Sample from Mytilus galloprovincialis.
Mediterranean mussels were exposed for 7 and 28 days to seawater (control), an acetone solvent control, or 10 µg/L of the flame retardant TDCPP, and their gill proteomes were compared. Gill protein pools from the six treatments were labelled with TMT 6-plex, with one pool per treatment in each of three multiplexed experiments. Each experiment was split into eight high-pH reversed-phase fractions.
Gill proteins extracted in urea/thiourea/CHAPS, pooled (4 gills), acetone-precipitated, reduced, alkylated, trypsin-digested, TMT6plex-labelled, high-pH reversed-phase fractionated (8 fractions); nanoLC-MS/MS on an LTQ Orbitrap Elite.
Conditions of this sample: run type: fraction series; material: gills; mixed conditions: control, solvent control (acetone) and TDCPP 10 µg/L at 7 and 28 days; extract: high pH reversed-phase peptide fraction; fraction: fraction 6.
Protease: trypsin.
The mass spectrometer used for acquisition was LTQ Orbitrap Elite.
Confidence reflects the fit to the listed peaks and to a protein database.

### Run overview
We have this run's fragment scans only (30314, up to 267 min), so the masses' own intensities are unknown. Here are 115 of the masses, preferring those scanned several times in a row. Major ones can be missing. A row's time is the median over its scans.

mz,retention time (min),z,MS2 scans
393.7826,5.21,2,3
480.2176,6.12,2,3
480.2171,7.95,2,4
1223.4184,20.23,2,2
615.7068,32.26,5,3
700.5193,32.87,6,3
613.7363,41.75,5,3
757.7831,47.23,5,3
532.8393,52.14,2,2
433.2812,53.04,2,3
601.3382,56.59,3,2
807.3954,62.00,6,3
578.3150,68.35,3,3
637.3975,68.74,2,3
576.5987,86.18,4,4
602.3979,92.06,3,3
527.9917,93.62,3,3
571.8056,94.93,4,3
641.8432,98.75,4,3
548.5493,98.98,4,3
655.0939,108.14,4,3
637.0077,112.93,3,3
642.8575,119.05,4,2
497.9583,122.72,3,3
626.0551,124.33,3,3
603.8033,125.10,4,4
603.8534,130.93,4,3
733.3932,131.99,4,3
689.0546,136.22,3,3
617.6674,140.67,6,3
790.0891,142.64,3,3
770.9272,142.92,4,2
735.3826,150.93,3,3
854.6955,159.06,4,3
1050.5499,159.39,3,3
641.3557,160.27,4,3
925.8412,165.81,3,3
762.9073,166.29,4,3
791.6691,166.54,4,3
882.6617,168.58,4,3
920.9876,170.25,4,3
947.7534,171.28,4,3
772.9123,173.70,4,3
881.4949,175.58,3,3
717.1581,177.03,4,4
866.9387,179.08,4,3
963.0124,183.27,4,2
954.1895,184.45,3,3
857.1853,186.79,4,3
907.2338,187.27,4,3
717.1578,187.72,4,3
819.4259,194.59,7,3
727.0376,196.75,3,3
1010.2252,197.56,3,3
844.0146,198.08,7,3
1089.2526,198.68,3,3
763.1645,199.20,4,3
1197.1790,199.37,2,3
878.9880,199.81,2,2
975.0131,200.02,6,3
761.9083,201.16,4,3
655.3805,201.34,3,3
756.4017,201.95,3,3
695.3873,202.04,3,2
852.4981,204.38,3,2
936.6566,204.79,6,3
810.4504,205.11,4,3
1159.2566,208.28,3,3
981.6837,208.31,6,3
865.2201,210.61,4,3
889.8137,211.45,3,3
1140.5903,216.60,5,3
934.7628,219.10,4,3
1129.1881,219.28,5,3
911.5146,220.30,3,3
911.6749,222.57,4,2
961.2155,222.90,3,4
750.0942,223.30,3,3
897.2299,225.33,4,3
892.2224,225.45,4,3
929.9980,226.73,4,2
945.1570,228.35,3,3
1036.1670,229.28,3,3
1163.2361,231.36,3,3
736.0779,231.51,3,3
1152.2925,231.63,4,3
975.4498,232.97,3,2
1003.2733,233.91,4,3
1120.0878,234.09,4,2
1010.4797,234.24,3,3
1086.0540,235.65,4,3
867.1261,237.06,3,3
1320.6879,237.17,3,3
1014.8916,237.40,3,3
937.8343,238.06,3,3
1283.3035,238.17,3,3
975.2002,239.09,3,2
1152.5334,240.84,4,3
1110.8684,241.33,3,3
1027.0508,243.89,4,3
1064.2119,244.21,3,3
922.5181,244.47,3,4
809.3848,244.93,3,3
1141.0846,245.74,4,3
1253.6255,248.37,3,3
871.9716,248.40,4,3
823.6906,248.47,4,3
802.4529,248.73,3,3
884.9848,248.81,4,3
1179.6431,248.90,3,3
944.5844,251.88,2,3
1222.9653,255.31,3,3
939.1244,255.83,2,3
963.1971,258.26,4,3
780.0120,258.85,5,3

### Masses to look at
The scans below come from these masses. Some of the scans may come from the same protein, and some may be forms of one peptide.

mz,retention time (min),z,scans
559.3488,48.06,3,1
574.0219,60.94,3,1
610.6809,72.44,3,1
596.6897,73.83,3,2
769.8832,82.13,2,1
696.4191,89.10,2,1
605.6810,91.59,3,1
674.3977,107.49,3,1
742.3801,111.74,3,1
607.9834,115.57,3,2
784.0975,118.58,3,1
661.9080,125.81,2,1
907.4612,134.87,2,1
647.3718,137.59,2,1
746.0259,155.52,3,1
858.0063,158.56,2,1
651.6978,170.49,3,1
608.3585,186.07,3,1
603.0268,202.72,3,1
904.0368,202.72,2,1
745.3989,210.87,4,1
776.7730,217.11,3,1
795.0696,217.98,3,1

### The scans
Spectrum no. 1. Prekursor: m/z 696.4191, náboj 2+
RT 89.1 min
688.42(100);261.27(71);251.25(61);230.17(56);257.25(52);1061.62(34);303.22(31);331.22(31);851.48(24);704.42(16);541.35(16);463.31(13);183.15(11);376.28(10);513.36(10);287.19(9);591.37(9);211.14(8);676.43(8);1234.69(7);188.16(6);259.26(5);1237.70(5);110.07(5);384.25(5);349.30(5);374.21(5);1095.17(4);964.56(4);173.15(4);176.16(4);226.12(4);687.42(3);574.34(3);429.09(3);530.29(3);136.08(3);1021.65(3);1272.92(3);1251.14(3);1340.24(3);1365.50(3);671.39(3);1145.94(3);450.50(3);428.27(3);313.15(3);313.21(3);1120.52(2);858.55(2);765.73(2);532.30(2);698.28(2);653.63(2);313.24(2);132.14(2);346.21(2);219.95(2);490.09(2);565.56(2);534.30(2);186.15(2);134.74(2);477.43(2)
Assigned peaks:
immonium Y 136.08
internal-PL-28 183.15
internal-PL 211.14
internal-PQ 226.12
tag ion 230.17
a1 303.22
internal-PQS 313.15
b1 331.22
internal-PLY 374.21
y1 376.28
b2 428.27
y2 463.31
a3 513.36
b3 541.35
y3-17 574.34
y3 591.37
y4-17 671.39
a4 676.43
p-18^2+ 687.42
y4 688.42
b4 704.42
y5 851.48
y6 964.56
y7 1061.62
Candidate: [TMT6plex]-TPLYPQSK[TMT6plex] (99%)
Protein: Myosin XV (MGAL_10B027698, A0A8B6FW72)

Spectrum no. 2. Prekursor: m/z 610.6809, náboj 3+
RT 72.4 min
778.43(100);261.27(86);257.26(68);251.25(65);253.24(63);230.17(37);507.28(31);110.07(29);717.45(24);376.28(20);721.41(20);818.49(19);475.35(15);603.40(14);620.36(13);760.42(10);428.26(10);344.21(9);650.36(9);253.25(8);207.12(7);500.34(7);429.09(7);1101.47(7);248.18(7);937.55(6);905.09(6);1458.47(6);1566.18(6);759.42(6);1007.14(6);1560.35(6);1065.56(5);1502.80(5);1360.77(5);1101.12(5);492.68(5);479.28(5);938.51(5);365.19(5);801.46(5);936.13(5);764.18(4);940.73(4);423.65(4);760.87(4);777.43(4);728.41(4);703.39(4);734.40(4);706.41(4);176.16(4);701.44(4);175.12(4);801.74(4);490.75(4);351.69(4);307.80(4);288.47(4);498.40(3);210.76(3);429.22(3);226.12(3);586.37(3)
Assigned peaks:
immonium H 110.07
tag ion 230.17
b1 344.21
y1 376.28
y2 475.35
a2 479.28
b2 507.28
y3-17 586.37
y3 603.40
b3 620.36
b4-18 703.39
y4 717.45
b4 721.41
b5-18 760.42
b5 778.43
y5 818.49
y6-18 937.55
Candidate: [TMT6plex]-NYLTGPHTNQVK[TMT6plex] (99%)
Protein: Myosin XV (MGAL_10B027698, A0A8B6FW72)

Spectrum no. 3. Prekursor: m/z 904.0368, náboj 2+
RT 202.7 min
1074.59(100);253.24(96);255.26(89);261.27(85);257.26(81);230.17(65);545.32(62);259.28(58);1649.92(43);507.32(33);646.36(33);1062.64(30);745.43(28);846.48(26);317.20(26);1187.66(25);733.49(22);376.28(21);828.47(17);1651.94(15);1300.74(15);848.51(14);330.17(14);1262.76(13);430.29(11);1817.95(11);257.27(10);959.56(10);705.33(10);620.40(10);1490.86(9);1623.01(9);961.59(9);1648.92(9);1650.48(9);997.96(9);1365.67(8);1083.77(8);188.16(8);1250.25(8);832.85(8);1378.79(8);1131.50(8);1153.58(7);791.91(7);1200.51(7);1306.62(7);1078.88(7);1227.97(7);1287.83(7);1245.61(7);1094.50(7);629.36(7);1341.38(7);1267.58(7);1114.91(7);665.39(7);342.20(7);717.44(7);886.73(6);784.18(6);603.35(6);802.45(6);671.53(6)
Assigned peaks:
tag ion 230.17
b1 317.20
internal-LDT 330.17
internal-LDL 342.20
y1 376.28
b2 430.29
y2 507.32
b3 545.32
y3 620.40
b4 646.36
a5 717.44
y4 733.49
b5 745.43
b6-18 828.47
b6 846.48
y5 848.51
b7 959.56
y6 961.59
y7 1062.64
b8 1074.59
b9 1187.66
y9 1262.76
b10 1300.74
y11 1490.86
Candidate: [TMT6plex]-SLDTVTLDLLMK[TMT6plex] (99%)
Protein: Actin-related protein 2/3 complex subunit 5 (MGAL_10B032881, A0A8B6DAL8)

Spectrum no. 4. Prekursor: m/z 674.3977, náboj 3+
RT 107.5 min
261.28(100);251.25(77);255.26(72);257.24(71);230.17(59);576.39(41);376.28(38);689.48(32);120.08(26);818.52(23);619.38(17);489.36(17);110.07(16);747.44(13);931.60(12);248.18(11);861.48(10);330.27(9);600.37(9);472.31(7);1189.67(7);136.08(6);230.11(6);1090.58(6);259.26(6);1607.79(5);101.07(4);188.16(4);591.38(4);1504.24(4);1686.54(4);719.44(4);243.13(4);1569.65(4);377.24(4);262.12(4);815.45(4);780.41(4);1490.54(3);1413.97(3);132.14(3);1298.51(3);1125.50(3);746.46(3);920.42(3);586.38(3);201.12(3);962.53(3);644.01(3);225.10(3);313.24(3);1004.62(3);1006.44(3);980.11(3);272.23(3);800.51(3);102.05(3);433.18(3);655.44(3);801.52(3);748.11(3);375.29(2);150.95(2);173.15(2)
Assigned peaks:
immonium Q 101.07
immonium E 102.05
immonium F 120.08
tag ion 230.17
b2 262.12
y1 376.28
y2 489.36
y3 576.39
a3 591.38
internal-NK[TMT6plex]Q 600.37
b3 619.38
y4 689.48
a4 719.44
b4 747.44
y5-18 800.51
y5 818.52
b5 861.48
y6 931.60
b6 962.53
b7 1090.58
Candidate: FNK[TMT6plex]QNTQLELSIK[TMT6plex] (99%)
Protein: EML-like second beta-propeller domain-containing protein (MGAL_10B092170B, A0A8B6GWZ7)

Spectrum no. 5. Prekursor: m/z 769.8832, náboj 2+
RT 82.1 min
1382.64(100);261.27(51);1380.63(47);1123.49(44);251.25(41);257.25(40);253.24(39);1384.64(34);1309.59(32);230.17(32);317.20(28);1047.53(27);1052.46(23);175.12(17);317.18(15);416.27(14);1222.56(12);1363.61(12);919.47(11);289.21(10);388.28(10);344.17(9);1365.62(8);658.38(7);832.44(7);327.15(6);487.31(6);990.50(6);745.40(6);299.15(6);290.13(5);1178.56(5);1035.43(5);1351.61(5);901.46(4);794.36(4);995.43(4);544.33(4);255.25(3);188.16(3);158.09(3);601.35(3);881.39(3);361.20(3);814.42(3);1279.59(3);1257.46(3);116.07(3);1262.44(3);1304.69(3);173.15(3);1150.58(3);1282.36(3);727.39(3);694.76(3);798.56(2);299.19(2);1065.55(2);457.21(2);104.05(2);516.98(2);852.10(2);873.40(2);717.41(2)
Assigned peaks:
immonium M 104.05
y1-17 158.09
y1 175.12
tag ion 230.17
a1 289.21
b1 317.20
y2-17 344.17
y2 361.20
a2 388.28
b2 416.27
b3 487.31
b4 544.33
b5 601.35
b6 658.38
a7 717.41
b7-18 727.39
b7 745.40
y7 794.36
b8-18 814.42
b8 832.44
y8 881.39
b9-18 901.46
b9 919.47
b10 990.50
y10 995.43
y11-17 1035.43
b11 1047.53
y11 1052.46
y12 1123.49
a12 1150.58
b12 1178.56
y13 1222.56
Candidate: [TMT6plex]-SVAGGGSSSAGMWR (99%)
Protein: Protein transport protein SEC61 subunit beta (MGAL_10B027958, A0A8B6HF43)

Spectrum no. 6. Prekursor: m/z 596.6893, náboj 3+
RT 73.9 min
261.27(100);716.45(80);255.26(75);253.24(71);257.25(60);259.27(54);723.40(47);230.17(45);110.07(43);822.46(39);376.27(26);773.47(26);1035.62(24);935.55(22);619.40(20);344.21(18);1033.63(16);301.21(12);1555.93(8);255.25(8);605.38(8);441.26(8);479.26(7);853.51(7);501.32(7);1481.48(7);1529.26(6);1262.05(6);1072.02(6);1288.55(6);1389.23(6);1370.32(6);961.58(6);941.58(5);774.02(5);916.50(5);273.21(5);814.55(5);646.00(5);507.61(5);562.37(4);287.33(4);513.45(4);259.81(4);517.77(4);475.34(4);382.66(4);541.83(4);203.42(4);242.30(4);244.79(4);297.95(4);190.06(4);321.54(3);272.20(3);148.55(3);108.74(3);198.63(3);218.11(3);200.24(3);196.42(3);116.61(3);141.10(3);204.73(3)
Assigned peaks:
immonium H 110.07
tag ion 230.17
b1 344.21
y1 376.27
b2 441.26
y2 475.34
internal-PPGQV 479.26
y3 562.37
y4 619.40
y5 716.45
b5 723.40
b6 822.46
y6 853.51
b7 935.55
Candidate: [TMT6plex]-NPPGQVIHPGSVK[TMT6plex] (99%)
Protein: DnaJ homolog subfamily A member 2 (MGAL_10B049415, A0A8B6CJG7)

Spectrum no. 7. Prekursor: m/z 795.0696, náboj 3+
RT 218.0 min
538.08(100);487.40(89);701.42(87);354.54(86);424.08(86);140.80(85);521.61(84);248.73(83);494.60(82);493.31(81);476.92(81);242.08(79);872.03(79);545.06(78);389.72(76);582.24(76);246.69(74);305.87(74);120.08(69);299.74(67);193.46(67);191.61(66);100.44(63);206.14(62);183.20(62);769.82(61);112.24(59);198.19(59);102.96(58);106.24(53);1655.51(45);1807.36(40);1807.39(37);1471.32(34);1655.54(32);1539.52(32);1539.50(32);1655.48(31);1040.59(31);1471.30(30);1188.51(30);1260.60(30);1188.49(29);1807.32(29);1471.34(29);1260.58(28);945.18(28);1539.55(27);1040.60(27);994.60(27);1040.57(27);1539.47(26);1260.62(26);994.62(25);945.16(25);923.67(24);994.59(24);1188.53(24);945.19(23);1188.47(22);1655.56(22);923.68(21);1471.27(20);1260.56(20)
Assigned peaks: no ion series assigned
Candidate: not identified

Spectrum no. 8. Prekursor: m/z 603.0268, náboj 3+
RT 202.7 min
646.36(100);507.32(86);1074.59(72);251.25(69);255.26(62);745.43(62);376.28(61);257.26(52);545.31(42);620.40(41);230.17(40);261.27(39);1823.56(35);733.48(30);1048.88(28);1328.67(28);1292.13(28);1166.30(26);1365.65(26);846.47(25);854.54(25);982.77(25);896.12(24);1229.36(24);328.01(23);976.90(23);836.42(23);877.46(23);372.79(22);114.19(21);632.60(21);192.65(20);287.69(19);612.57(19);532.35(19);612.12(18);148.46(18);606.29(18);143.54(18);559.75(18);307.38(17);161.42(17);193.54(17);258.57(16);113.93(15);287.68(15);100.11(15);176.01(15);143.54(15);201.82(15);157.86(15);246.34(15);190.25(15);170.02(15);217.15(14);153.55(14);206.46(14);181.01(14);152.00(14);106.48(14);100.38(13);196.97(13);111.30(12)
The same neutral mass as scan 3, at another charge and at about the same time. Recurring here: that scan's b4, b5, b6, b8, y1, y2, y3 and y4.
Assigned peaks:
tag ion 230.17
y1 376.28
y2 507.32
b3 545.31
y3 620.40
b4 646.36
y4 733.48
b5 745.43
b6 846.47
b8 1074.59
Candidate: [TMT6plex]-SLDTVTLDLLMK[TMT6plex] (99%)
Protein: Actin-related protein 2/3 complex subunit 5 (MGAL_10B032881, A0A8B6DAL8)

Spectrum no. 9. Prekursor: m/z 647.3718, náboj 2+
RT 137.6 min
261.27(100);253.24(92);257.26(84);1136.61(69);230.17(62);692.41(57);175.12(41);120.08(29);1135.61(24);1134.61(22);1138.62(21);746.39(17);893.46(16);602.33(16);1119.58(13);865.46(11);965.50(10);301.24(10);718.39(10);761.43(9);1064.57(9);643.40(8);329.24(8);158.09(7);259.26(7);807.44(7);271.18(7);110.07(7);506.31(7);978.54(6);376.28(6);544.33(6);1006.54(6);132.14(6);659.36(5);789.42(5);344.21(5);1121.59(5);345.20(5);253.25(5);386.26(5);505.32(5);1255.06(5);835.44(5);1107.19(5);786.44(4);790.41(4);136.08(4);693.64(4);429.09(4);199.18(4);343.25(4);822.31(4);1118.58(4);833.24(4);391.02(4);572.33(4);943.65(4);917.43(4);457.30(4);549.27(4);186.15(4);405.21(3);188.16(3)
Assigned peaks:
immonium F 120.08
y1-17 158.09
y1 175.12
tag ion 230.17
y2-17 271.18
b1 343.25
b3 544.33
b4 659.36
a5 718.39
b5 746.39
a6 865.46
b6 893.46
a7 978.54
b7 1006.54
Candidate: [TMT6plex]-LSNDSFLLR (90%)
Protein: Reverse transcriptase domain-containing protein (MGAL_10B028209, A0A8B6H6P8)

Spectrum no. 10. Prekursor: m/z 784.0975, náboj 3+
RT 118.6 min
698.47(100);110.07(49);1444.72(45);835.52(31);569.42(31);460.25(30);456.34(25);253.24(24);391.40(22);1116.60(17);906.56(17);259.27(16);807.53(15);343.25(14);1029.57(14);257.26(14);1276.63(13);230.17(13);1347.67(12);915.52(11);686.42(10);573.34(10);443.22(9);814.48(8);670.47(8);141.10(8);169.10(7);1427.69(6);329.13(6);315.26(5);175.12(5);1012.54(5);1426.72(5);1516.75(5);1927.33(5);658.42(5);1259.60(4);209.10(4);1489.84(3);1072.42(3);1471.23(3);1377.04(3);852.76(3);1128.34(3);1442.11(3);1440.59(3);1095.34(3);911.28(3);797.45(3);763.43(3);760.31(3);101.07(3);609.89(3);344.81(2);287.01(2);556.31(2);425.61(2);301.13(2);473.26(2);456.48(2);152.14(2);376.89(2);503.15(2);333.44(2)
Assigned peaks:
immonium Q 101.07
immonium H 110.07
internal-AP-28 141.10
internal-AP 169.10
y1 175.12
internal-HA 209.10
tag ion 230.17
a1 315.26
internal-PAC[Carbamidomethyl] 329.13
b1 343.25
y4-17 443.22
b2 456.34
y4 460.25
y5-17 556.31
b3 569.42
y5 573.34
a4 670.47
y6 686.42
b4 698.47
y7-17 797.45
a5 807.53
y7 814.48
b5 835.52
b6 906.56
y8 915.52
y9-17 1012.54
y9 1029.57
y10 1116.60
y11-17 1259.60
y11 1276.63
y12 1347.67
y13-18 1426.72
y13-17 1427.69
y13 1444.72
Candidate: [TMT6plex]-ILIEHAPAC[Carbamidomethyl]SNTQIIPSTR (99%)
Protein: Speckle targeted PIP5K1A-regulated poly(A) polymerase (MGAL_10B014408, A0A8B6EVB3)

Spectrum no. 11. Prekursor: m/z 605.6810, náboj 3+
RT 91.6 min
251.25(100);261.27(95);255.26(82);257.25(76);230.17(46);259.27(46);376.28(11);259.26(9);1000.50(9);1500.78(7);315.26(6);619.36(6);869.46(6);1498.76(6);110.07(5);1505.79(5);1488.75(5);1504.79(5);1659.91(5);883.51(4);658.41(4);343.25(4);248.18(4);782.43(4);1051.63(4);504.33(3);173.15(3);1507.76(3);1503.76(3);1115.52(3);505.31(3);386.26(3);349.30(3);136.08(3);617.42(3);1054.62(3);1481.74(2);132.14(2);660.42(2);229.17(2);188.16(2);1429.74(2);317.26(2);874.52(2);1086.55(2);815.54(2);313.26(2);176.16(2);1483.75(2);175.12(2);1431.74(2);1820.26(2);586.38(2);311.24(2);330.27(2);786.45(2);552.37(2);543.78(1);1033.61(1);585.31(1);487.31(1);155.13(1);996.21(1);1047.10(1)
Assigned peaks:
immonium Y 136.08
tag ion 230.17
a1 315.26
b1 343.25
y1 376.28
y2-18 487.31
y2 505.31
y3 619.36
y4 782.43
b3 815.54
y5 869.46
y6 1000.50
b5 1033.61
y7 1115.52
Candidate: [TMT6plex]-LK[TMT6plex]DMSYNEK[TMT6plex] (90%)
Protein: EML-like second beta-propeller domain-containing protein (MGAL_10B092170B, A0A8B6GWZ7)

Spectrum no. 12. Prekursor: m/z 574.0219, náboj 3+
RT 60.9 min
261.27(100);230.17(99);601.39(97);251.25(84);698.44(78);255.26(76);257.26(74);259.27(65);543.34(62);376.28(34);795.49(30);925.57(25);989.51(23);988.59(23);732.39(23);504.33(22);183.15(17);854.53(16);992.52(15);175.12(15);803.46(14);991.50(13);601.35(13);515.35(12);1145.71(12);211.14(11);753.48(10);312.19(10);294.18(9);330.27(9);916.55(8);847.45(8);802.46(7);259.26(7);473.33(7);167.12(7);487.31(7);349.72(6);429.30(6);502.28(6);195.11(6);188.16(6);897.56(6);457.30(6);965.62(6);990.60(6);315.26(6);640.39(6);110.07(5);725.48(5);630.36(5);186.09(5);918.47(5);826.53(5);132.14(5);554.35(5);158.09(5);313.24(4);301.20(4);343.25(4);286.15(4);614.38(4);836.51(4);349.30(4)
Assigned peaks:
a2 158.09
b2 186.09
tag ion 230.17
y3^2+ 301.20
b4-17^2+ 312.19
y4^2+ 349.72
y1 376.28
y2-17 487.31
y2 504.33
a3 515.35
b3 543.34
y3 601.39
b4 640.39
y4 698.44
a5 725.48
b5 753.48
y5 795.49
a6 826.53
b6-18 836.51
b6 854.53
b7 925.57
Candidate: NAK[TMT6plex]PLTAPPPQK[TMT6plex] (99%)
Protein: adenylate kinase (MGAL_10B065799, A0A8B6BEU5)

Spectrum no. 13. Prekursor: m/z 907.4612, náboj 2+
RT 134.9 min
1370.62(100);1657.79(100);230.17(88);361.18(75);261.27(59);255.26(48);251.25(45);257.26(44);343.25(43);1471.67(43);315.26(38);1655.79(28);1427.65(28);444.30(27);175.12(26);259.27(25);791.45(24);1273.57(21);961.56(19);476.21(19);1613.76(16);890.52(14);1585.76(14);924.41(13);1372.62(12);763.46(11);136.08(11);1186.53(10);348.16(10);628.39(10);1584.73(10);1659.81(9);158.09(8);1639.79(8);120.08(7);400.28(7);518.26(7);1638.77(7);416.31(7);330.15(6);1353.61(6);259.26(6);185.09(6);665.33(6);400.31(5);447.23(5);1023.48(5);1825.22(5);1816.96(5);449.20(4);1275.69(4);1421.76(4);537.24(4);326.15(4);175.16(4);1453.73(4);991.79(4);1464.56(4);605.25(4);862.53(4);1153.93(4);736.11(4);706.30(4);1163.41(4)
Assigned peaks:
immonium F 120.08
immonium Y 136.08
y1-17 158.09
y1 175.12
internal-PS 185.09
tag ion 230.17
a1 315.26
internal-PSY-18 330.15
b1 343.25
internal-PSY 348.16
y3 361.18
a2 416.31
b2 444.30
internal-PSYV 447.23
internal-TPSY 449.20
y4 476.21
internal-PSYVA 518.26
y5 605.25
b4 628.39
internal-PSYVAF 665.33
y6 706.30
a5 763.46
b5 791.45
a6 862.53
b6 890.52
y8 924.41
b7 961.56
y9 1023.48
y10 1186.53
y11 1273.57
y12-17 1353.61
y12 1370.62
y13 1471.67
b13 1639.79
Candidate: [TMT6plex]-ITPSYVAFTEDGER (98%)
Protein: Endoplasmic reticulum chaperone BIP (MGAL_10B043700, A0A8B6DZ82)

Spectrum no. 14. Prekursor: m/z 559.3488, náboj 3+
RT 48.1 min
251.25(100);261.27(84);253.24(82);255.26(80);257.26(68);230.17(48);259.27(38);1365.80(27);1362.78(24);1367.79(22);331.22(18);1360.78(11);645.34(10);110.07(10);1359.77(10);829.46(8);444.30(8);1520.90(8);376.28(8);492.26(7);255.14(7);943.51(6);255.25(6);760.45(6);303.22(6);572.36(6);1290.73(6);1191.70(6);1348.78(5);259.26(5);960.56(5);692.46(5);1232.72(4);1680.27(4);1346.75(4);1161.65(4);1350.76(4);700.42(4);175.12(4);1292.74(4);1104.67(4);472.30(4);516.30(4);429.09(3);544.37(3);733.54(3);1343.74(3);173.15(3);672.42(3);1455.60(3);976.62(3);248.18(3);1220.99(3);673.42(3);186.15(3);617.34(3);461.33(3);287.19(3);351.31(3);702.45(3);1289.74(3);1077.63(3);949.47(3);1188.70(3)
Assigned peaks:
tag ion 230.17
a1 303.22
b1 331.22
y1 376.28
b2 444.30
a3 544.37
b3 572.36
a4 672.42
y7^2+ 673.42
b4 700.42
y2 733.54
b5 829.46
b6 943.51
y4 976.62
y5 1104.67
Candidate: [TMT6plex]-TIQQENK[TMT6plex]K[TMT6plex] (90%)
Protein: EML-like second beta-propeller domain-containing protein (MGAL_10B092170B, A0A8B6GWZ7)

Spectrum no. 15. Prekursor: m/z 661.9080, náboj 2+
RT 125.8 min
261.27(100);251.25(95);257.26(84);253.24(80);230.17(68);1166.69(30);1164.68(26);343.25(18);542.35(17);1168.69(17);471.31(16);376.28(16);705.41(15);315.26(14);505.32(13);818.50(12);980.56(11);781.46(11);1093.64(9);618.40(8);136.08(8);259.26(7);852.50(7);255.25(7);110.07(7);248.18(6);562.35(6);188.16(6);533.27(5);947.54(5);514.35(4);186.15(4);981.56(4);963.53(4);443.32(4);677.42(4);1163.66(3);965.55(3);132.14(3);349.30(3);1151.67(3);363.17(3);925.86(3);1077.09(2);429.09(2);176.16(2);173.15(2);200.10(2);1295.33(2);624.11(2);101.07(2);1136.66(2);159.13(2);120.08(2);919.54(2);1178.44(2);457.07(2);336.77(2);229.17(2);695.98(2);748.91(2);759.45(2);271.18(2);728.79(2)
Assigned peaks:
immonium Q 101.07
immonium Y 136.08
tag ion 230.17
a1 315.26
b1 343.25
internal-QAY 363.17
y1 376.28
a2 443.32
b2 471.31
y2 505.32
a3 514.35
b3 542.35
y3 618.40
a4 677.42
b4 705.41
y4 781.46
b5 818.50
y5 852.50
b6 947.54
y6-17 963.53
y6 980.56
Candidate: [TMT6plex]-LQAYLEK[TMT6plex] (75%); else [TMT6plex]-IQAYIEK[TMT6plex] (20%)
Mass alone cannot separate the I and L versions.
Protein: Speckle targeted PIP5K1A-regulated poly(A) polymerase (MGAL_10B014408, A0A8B6EVB3)

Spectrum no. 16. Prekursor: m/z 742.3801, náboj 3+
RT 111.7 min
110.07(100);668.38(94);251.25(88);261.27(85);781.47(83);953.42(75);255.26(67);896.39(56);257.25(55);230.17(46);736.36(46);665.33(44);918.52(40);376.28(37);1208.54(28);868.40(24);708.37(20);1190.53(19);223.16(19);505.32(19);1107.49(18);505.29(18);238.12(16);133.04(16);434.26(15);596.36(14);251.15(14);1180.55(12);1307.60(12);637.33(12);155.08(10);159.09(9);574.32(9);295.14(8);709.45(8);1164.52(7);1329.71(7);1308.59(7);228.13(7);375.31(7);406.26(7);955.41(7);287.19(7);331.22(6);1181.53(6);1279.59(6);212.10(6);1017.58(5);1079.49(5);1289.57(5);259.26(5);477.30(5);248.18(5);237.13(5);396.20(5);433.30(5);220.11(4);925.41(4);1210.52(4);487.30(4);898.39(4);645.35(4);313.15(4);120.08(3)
Assigned peaks:
immonium H 110.07
immonium F 120.08
immonium C(cam) 133.04
internal-GP 155.08
internal-GPG 212.10
internal-HL-28 223.16
tag ion 230.17
internal-VH 237.13
internal-HL 251.15
b1 287.19
internal-GPGT 313.15
y1 376.28
a2 406.26
b2 434.26
a3 477.30
y2-18 487.30
y2 505.32
a4 637.33
b4 665.33
y3 668.38
a5 708.37
b5 736.36
y4 781.47
a6 868.40
b6 896.39
y5 918.52
b7 953.42
b9 1107.49
a10 1180.55
b10-18 1190.53
b10 1208.54
b11 1307.60
Candidate: [TMT6plex]-GFAC[Carbamidomethyl]AC[Carbamidomethyl]GPGTVHLYEK[TMT6plex] (99%)
Protein: EML-like second beta-propeller domain-containing protein (MGAL_10B092170B, A0A8B6GWZ7)

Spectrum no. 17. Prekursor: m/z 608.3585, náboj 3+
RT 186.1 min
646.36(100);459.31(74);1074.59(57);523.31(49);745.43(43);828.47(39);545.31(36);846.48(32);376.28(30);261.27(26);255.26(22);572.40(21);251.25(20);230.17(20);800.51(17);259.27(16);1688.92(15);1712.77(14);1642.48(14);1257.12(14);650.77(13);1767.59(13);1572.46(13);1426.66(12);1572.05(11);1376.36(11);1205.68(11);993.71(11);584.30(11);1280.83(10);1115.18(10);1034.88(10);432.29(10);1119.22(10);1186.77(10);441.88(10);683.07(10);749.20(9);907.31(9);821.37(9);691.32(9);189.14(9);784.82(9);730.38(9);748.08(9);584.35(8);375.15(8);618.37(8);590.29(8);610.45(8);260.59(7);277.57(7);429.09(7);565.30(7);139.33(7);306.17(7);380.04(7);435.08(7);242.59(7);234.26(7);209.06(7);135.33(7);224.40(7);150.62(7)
Against scan 3, the neutral mass is about 15.99 Da heavier. Recurring here: that scan's b3, b4, b5, b6, b8 and y1. Moved by the same mass: scan 3's y2 to 523.31.
Assigned peaks:
tag ion 230.17
y1 376.28
y2-64 459.31
y2 523.31
b3 545.31
y3-64 572.40
a4 618.37
b4 646.36
b5 745.43
y5-64 800.51
b6-18 828.47
b6 846.48
b8 1074.59
Candidate: [TMT6plex]-SLDTVTLDLLM[Oxidation]K[TMT6plex] (99%)
Protein: Actin-related protein 2/3 complex subunit 5 (MGAL_10B032881, A0A8B6DAL8)

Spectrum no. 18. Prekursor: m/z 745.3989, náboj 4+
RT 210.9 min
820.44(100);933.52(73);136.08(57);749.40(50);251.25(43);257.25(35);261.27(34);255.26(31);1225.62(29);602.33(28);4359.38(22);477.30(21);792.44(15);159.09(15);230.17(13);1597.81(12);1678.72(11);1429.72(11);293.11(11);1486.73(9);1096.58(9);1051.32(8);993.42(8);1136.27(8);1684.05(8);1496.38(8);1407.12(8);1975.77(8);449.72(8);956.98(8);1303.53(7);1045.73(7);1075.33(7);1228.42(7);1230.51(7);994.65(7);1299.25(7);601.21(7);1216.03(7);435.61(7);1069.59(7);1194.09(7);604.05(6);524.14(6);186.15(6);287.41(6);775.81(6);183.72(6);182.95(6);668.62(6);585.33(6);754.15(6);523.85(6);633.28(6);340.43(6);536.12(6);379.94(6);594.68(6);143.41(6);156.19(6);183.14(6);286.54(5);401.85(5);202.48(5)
Assigned peaks:
immonium Y 136.08
immonium W 159.09
tag ion 230.17
internal-YE 293.11
y10^3+ 585.33
b4 602.33
b5 749.40
a6 792.44
b6 820.44
b7 933.52
y4 994.65
b8 1096.58
b9 1225.62
Candidate: [TMT6plex]-DIGSFALYEIWDSEENFK[TMT6plex]K[TMT6plex] (90%)
Protein: EF-hand domain-containing protein (MGAL_10B051891, A0A8B6DN95)

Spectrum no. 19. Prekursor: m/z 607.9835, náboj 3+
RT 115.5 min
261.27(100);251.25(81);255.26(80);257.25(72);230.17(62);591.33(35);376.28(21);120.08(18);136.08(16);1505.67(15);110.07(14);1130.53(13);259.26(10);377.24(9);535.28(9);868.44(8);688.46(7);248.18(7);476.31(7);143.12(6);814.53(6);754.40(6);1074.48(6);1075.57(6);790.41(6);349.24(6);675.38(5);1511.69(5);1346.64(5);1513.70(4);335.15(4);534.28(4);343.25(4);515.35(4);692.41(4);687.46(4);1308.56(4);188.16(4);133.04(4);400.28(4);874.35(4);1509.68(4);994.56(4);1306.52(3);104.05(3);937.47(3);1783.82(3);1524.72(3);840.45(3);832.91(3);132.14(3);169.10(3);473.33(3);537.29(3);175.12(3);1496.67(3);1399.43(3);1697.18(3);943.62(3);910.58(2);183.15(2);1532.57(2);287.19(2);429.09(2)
Assigned peaks:
immonium F 120.08
immonium C(cam) 133.04
immonium Y 136.08
tag ion 230.17
a1 349.24
y1 376.28
b1 377.24
b2 476.31
y2-17 515.35
b3 591.33
y3-17 675.38
y3 692.41
b4 754.40
y4-17 790.41
a5 840.45
b5 868.44
y5-17 937.47
b7 1130.53
y8 1346.64
Candidate: [TMT6plex]-FVDYNFDC[Carbamidomethyl]RK[TMT6plex] (99%)
Protein: acetate--CoA ligase (MGAL_10B092224B, A0A8B6DFQ1)

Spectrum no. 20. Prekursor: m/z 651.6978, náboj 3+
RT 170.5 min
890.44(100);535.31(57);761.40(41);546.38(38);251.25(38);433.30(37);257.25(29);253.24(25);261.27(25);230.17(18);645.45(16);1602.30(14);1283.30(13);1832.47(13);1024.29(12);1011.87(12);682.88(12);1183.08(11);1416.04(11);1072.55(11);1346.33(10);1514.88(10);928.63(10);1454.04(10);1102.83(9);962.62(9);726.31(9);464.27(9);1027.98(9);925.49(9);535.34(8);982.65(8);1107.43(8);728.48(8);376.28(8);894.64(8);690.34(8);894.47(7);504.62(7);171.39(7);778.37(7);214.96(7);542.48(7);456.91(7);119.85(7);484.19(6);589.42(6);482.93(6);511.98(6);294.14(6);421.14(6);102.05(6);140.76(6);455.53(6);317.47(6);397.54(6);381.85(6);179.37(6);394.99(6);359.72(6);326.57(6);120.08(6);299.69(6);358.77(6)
Assigned peaks:
immonium E 102.05
immonium F 120.08
tag ion 230.17
y1 376.28
y2 433.30
b2 464.27
b3 535.31
y3 546.38
y4 645.45
y5-64 728.48
b5 761.40
b6 890.44
b8-18 1072.55
Candidate: [TMT6plex]-SFAPEEISAM[Oxidation]VLGK[TMT6plex] (99%)
Protein: Endoplasmic reticulum chaperone BIP (MGAL_10B043700, A0A8B6DZ82)

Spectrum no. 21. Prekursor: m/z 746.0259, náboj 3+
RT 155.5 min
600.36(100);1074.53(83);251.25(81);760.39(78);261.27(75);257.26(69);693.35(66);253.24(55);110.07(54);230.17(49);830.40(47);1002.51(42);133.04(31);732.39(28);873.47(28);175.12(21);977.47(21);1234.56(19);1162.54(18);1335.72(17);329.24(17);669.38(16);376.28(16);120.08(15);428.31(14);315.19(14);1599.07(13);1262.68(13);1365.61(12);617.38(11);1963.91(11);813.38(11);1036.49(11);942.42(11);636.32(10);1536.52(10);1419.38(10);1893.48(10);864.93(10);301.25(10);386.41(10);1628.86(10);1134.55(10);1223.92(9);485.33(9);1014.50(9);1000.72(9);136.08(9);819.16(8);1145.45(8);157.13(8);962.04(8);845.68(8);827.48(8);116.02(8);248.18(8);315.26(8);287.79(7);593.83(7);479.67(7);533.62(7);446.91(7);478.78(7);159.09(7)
Assigned peaks:
immonium H 110.07
immonium F 120.08
immonium C(cam) 133.04
immonium W 159.09
y1 175.12
tag ion 230.17
a1 301.25
b1 329.24
b2 428.31
b3 485.33
b4 600.36
y4 636.32
y5 693.35
a5 732.39
b5 760.39
y6-17 813.38
y6 830.40
b6 873.47
y7 977.47
b7 1002.51
y8 1074.53
a8 1134.55
b8 1162.54
y9 1234.56
Candidate: [TMT6plex]-VVGDC[Carbamidomethyl]IEC[Carbamidomethyl]PFHGWQFR (99%)
Protein: cholesterol 7-desaturase (MGAL_10B073984, A0A8B6FME2)

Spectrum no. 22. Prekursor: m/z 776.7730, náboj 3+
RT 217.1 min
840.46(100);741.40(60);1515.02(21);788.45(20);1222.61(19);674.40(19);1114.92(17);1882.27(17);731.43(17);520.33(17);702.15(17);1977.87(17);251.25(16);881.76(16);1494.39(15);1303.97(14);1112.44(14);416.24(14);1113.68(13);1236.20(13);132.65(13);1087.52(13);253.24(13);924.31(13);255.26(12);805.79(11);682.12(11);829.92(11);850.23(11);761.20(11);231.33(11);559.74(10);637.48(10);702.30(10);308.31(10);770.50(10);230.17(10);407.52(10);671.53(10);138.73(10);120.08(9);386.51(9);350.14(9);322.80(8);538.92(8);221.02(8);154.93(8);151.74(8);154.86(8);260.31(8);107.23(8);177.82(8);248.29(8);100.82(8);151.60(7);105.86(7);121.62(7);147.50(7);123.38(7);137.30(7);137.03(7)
Assigned peaks:
immonium F 120.08
tag ion 230.17
b2 416.24
y3 520.33
y5 674.40
y6 731.43
b5 741.40
y7 788.45
b6 840.46
Candidate: [TMT6plex]-ADIPDVPIVFIMGGPGSGK[TMT6plex] (90%)
Protein: adenylate kinase (MGAL_10B065799, A0A8B6BEU5)

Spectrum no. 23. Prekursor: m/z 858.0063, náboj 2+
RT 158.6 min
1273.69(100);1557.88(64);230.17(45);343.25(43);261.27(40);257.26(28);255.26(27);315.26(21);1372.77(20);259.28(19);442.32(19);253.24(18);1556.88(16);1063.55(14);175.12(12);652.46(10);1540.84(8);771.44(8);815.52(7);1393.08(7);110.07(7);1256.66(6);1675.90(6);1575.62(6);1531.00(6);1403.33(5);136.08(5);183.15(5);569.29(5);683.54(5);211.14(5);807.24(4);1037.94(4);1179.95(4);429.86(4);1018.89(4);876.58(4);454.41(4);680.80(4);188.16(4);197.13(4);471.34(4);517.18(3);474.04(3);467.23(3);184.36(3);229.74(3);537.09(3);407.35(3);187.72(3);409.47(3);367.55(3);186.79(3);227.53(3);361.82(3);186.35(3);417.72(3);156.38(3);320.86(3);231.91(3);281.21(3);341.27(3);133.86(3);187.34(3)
Assigned peaks:
immonium Y 136.08
y1 175.12
tag ion 230.17
a1 315.26
b1 343.25
b2 442.32
b4 652.46
y7 771.44
b5 815.52
y9 1063.55
y11-17 1256.66
y11 1273.69
y12 1372.77
Candidate: [TMT6plex]-IVPIYENNIAALR (99%)
Protein: Secreted protein (MGAL_10B028571, A0A8B6FMV8)

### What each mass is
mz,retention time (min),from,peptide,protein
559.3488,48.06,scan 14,[TMT6plex]-TIQQENK[TMT6plex]K[TMT6plex],EML-like second beta-propeller domain-containing protein (A0A8B6GWZ7)
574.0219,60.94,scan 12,NAK[TMT6plex]PLTAPPPQK[TMT6plex],adenylate kinase (A0A8B6BEU5)
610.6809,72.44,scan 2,[TMT6plex]-NYLTGPHTNQVK[TMT6plex],Myosin XV (A0A8B6FW72)
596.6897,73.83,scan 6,[TMT6plex]-NPPGQVIHPGSVK[TMT6plex],DnaJ homolog subfamily A member 2 (A0A8B6CJG7)
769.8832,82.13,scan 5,[TMT6plex]-SVAGGGSSSAGMWR,Protein transport protein SEC61 subunit beta (A0A8B6HF43)
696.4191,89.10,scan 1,[TMT6plex]-TPLYPQSK[TMT6plex],Myosin XV (A0A8B6FW72)
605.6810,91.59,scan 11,[TMT6plex]-LK[TMT6plex]DMSYNEK[TMT6plex],EML-like second beta-propeller domain-containing protein (A0A8B6GWZ7)
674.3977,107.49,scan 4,FNK[TMT6plex]QNTQLELSIK[TMT6plex],EML-like second beta-propeller domain-containing protein (A0A8B6GWZ7)
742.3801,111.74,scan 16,[TMT6plex]-GFAC[Carbamidomethyl]AC[Carbamidomethyl]GPGTVHLYEK[TMT6plex],EML-like second beta-propeller domain-containing protein (A0A8B6GWZ7)
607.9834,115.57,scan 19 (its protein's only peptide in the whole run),[TMT6plex]-FVDYNFDC[Carbamidomethyl]RK[TMT6plex],acetate--CoA ligase (A0A8B6DFQ1) (rests on one peptide)
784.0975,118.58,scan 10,[TMT6plex]-ILIEHAPAC[Carbamidomethyl]SNTQIIPSTR,Speckle targeted PIP5K1A-regulated poly(A) polymerase (A0A8B6EVB3)
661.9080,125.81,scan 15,[TMT6plex]-LQAYLEK[TMT6plex] (I or L uncertain),Speckle targeted PIP5K1A-regulated poly(A) polymerase (A0A8B6EVB3)
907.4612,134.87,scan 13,[TMT6plex]-ITPSYVAFTEDGER,Endoplasmic reticulum chaperone BIP (A0A8B6DZ82)
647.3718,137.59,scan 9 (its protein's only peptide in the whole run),[TMT6plex]-LSNDSFLLR,Reverse transcriptase domain-containing protein (A0A8B6H6P8) (rests on one peptide)
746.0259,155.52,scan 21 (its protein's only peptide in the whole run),[TMT6plex]-VVGDC[Carbamidomethyl]IEC[Carbamidomethyl]PFHGWQFR,cholesterol 7-desaturase (A0A8B6FME2) (rests on one peptide)
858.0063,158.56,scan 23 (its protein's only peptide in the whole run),[TMT6plex]-IVPIYENNIAALR,Secreted protein (A0A8B6FMV8) (rests on one peptide)
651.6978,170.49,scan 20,[TMT6plex]-SFAPEEISAM[Oxidation]VLGK[TMT6plex],Endoplasmic reticulum chaperone BIP (A0A8B6DZ82)
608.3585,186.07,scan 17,[TMT6plex]-SLDTVTLDLLM[Oxidation]K[TMT6plex],Actin-related protein 2/3 complex subunit 5 (A0A8B6DAL8)
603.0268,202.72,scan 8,[TMT6plex]-SLDTVTLDLLMK[TMT6plex],Actin-related protein 2/3 complex subunit 5 (A0A8B6DAL8)
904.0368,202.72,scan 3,[TMT6plex]-SLDTVTLDLLMK[TMT6plex],Actin-related protein 2/3 complex subunit 5 (A0A8B6DAL8)
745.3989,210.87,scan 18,[TMT6plex]-DIGSFALYEIWDSEENFK[TMT6plex]K[TMT6plex],EF-hand domain-containing protein (A0A8B6DN95)
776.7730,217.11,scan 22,[TMT6plex]-ADIPDVPIVFIMGGPGSGK[TMT6plex],adenylate kinase (A0A8B6BEU5)
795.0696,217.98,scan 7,unknown,-

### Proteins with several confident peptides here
- Scans 1 and 2: 2 peptides of Myosin XV (MGAL_10B027698, A0A8B6FW72). These scans cover residues 1168-1175 and 1247-1258 of its 1543 residues.
- Scans 4, 11, 14 and 16: 4 peptides of EML-like second beta-propeller domain-containing protein (MGAL_10B092170B, A0A8B6GWZ7). These scans cover residues 323-338, 757-765, 955-962 and 1047-1059 of its 1274 residues.
- Scans 10 and 15: 2 peptides of Speckle targeted PIP5K1A-regulated poly(A) polymerase (MGAL_10B014408, A0A8B6EVB3). These scans cover residues 41-47 and 480-498 of its 978 residues.
- Scans 12 and 22: 2 peptides of adenylate kinase (MGAL_10B065799, A0A8B6BEU5). These scans cover residues 182-200 and 384-395 of its 1080 residues.
- Scans 13 and 20: 2 peptides of Endoplasmic reticulum chaperone BIP (MGAL_10B043700, A0A8B6DZ82). These scans cover residues 112-125 and 189-202 of its 712 residues.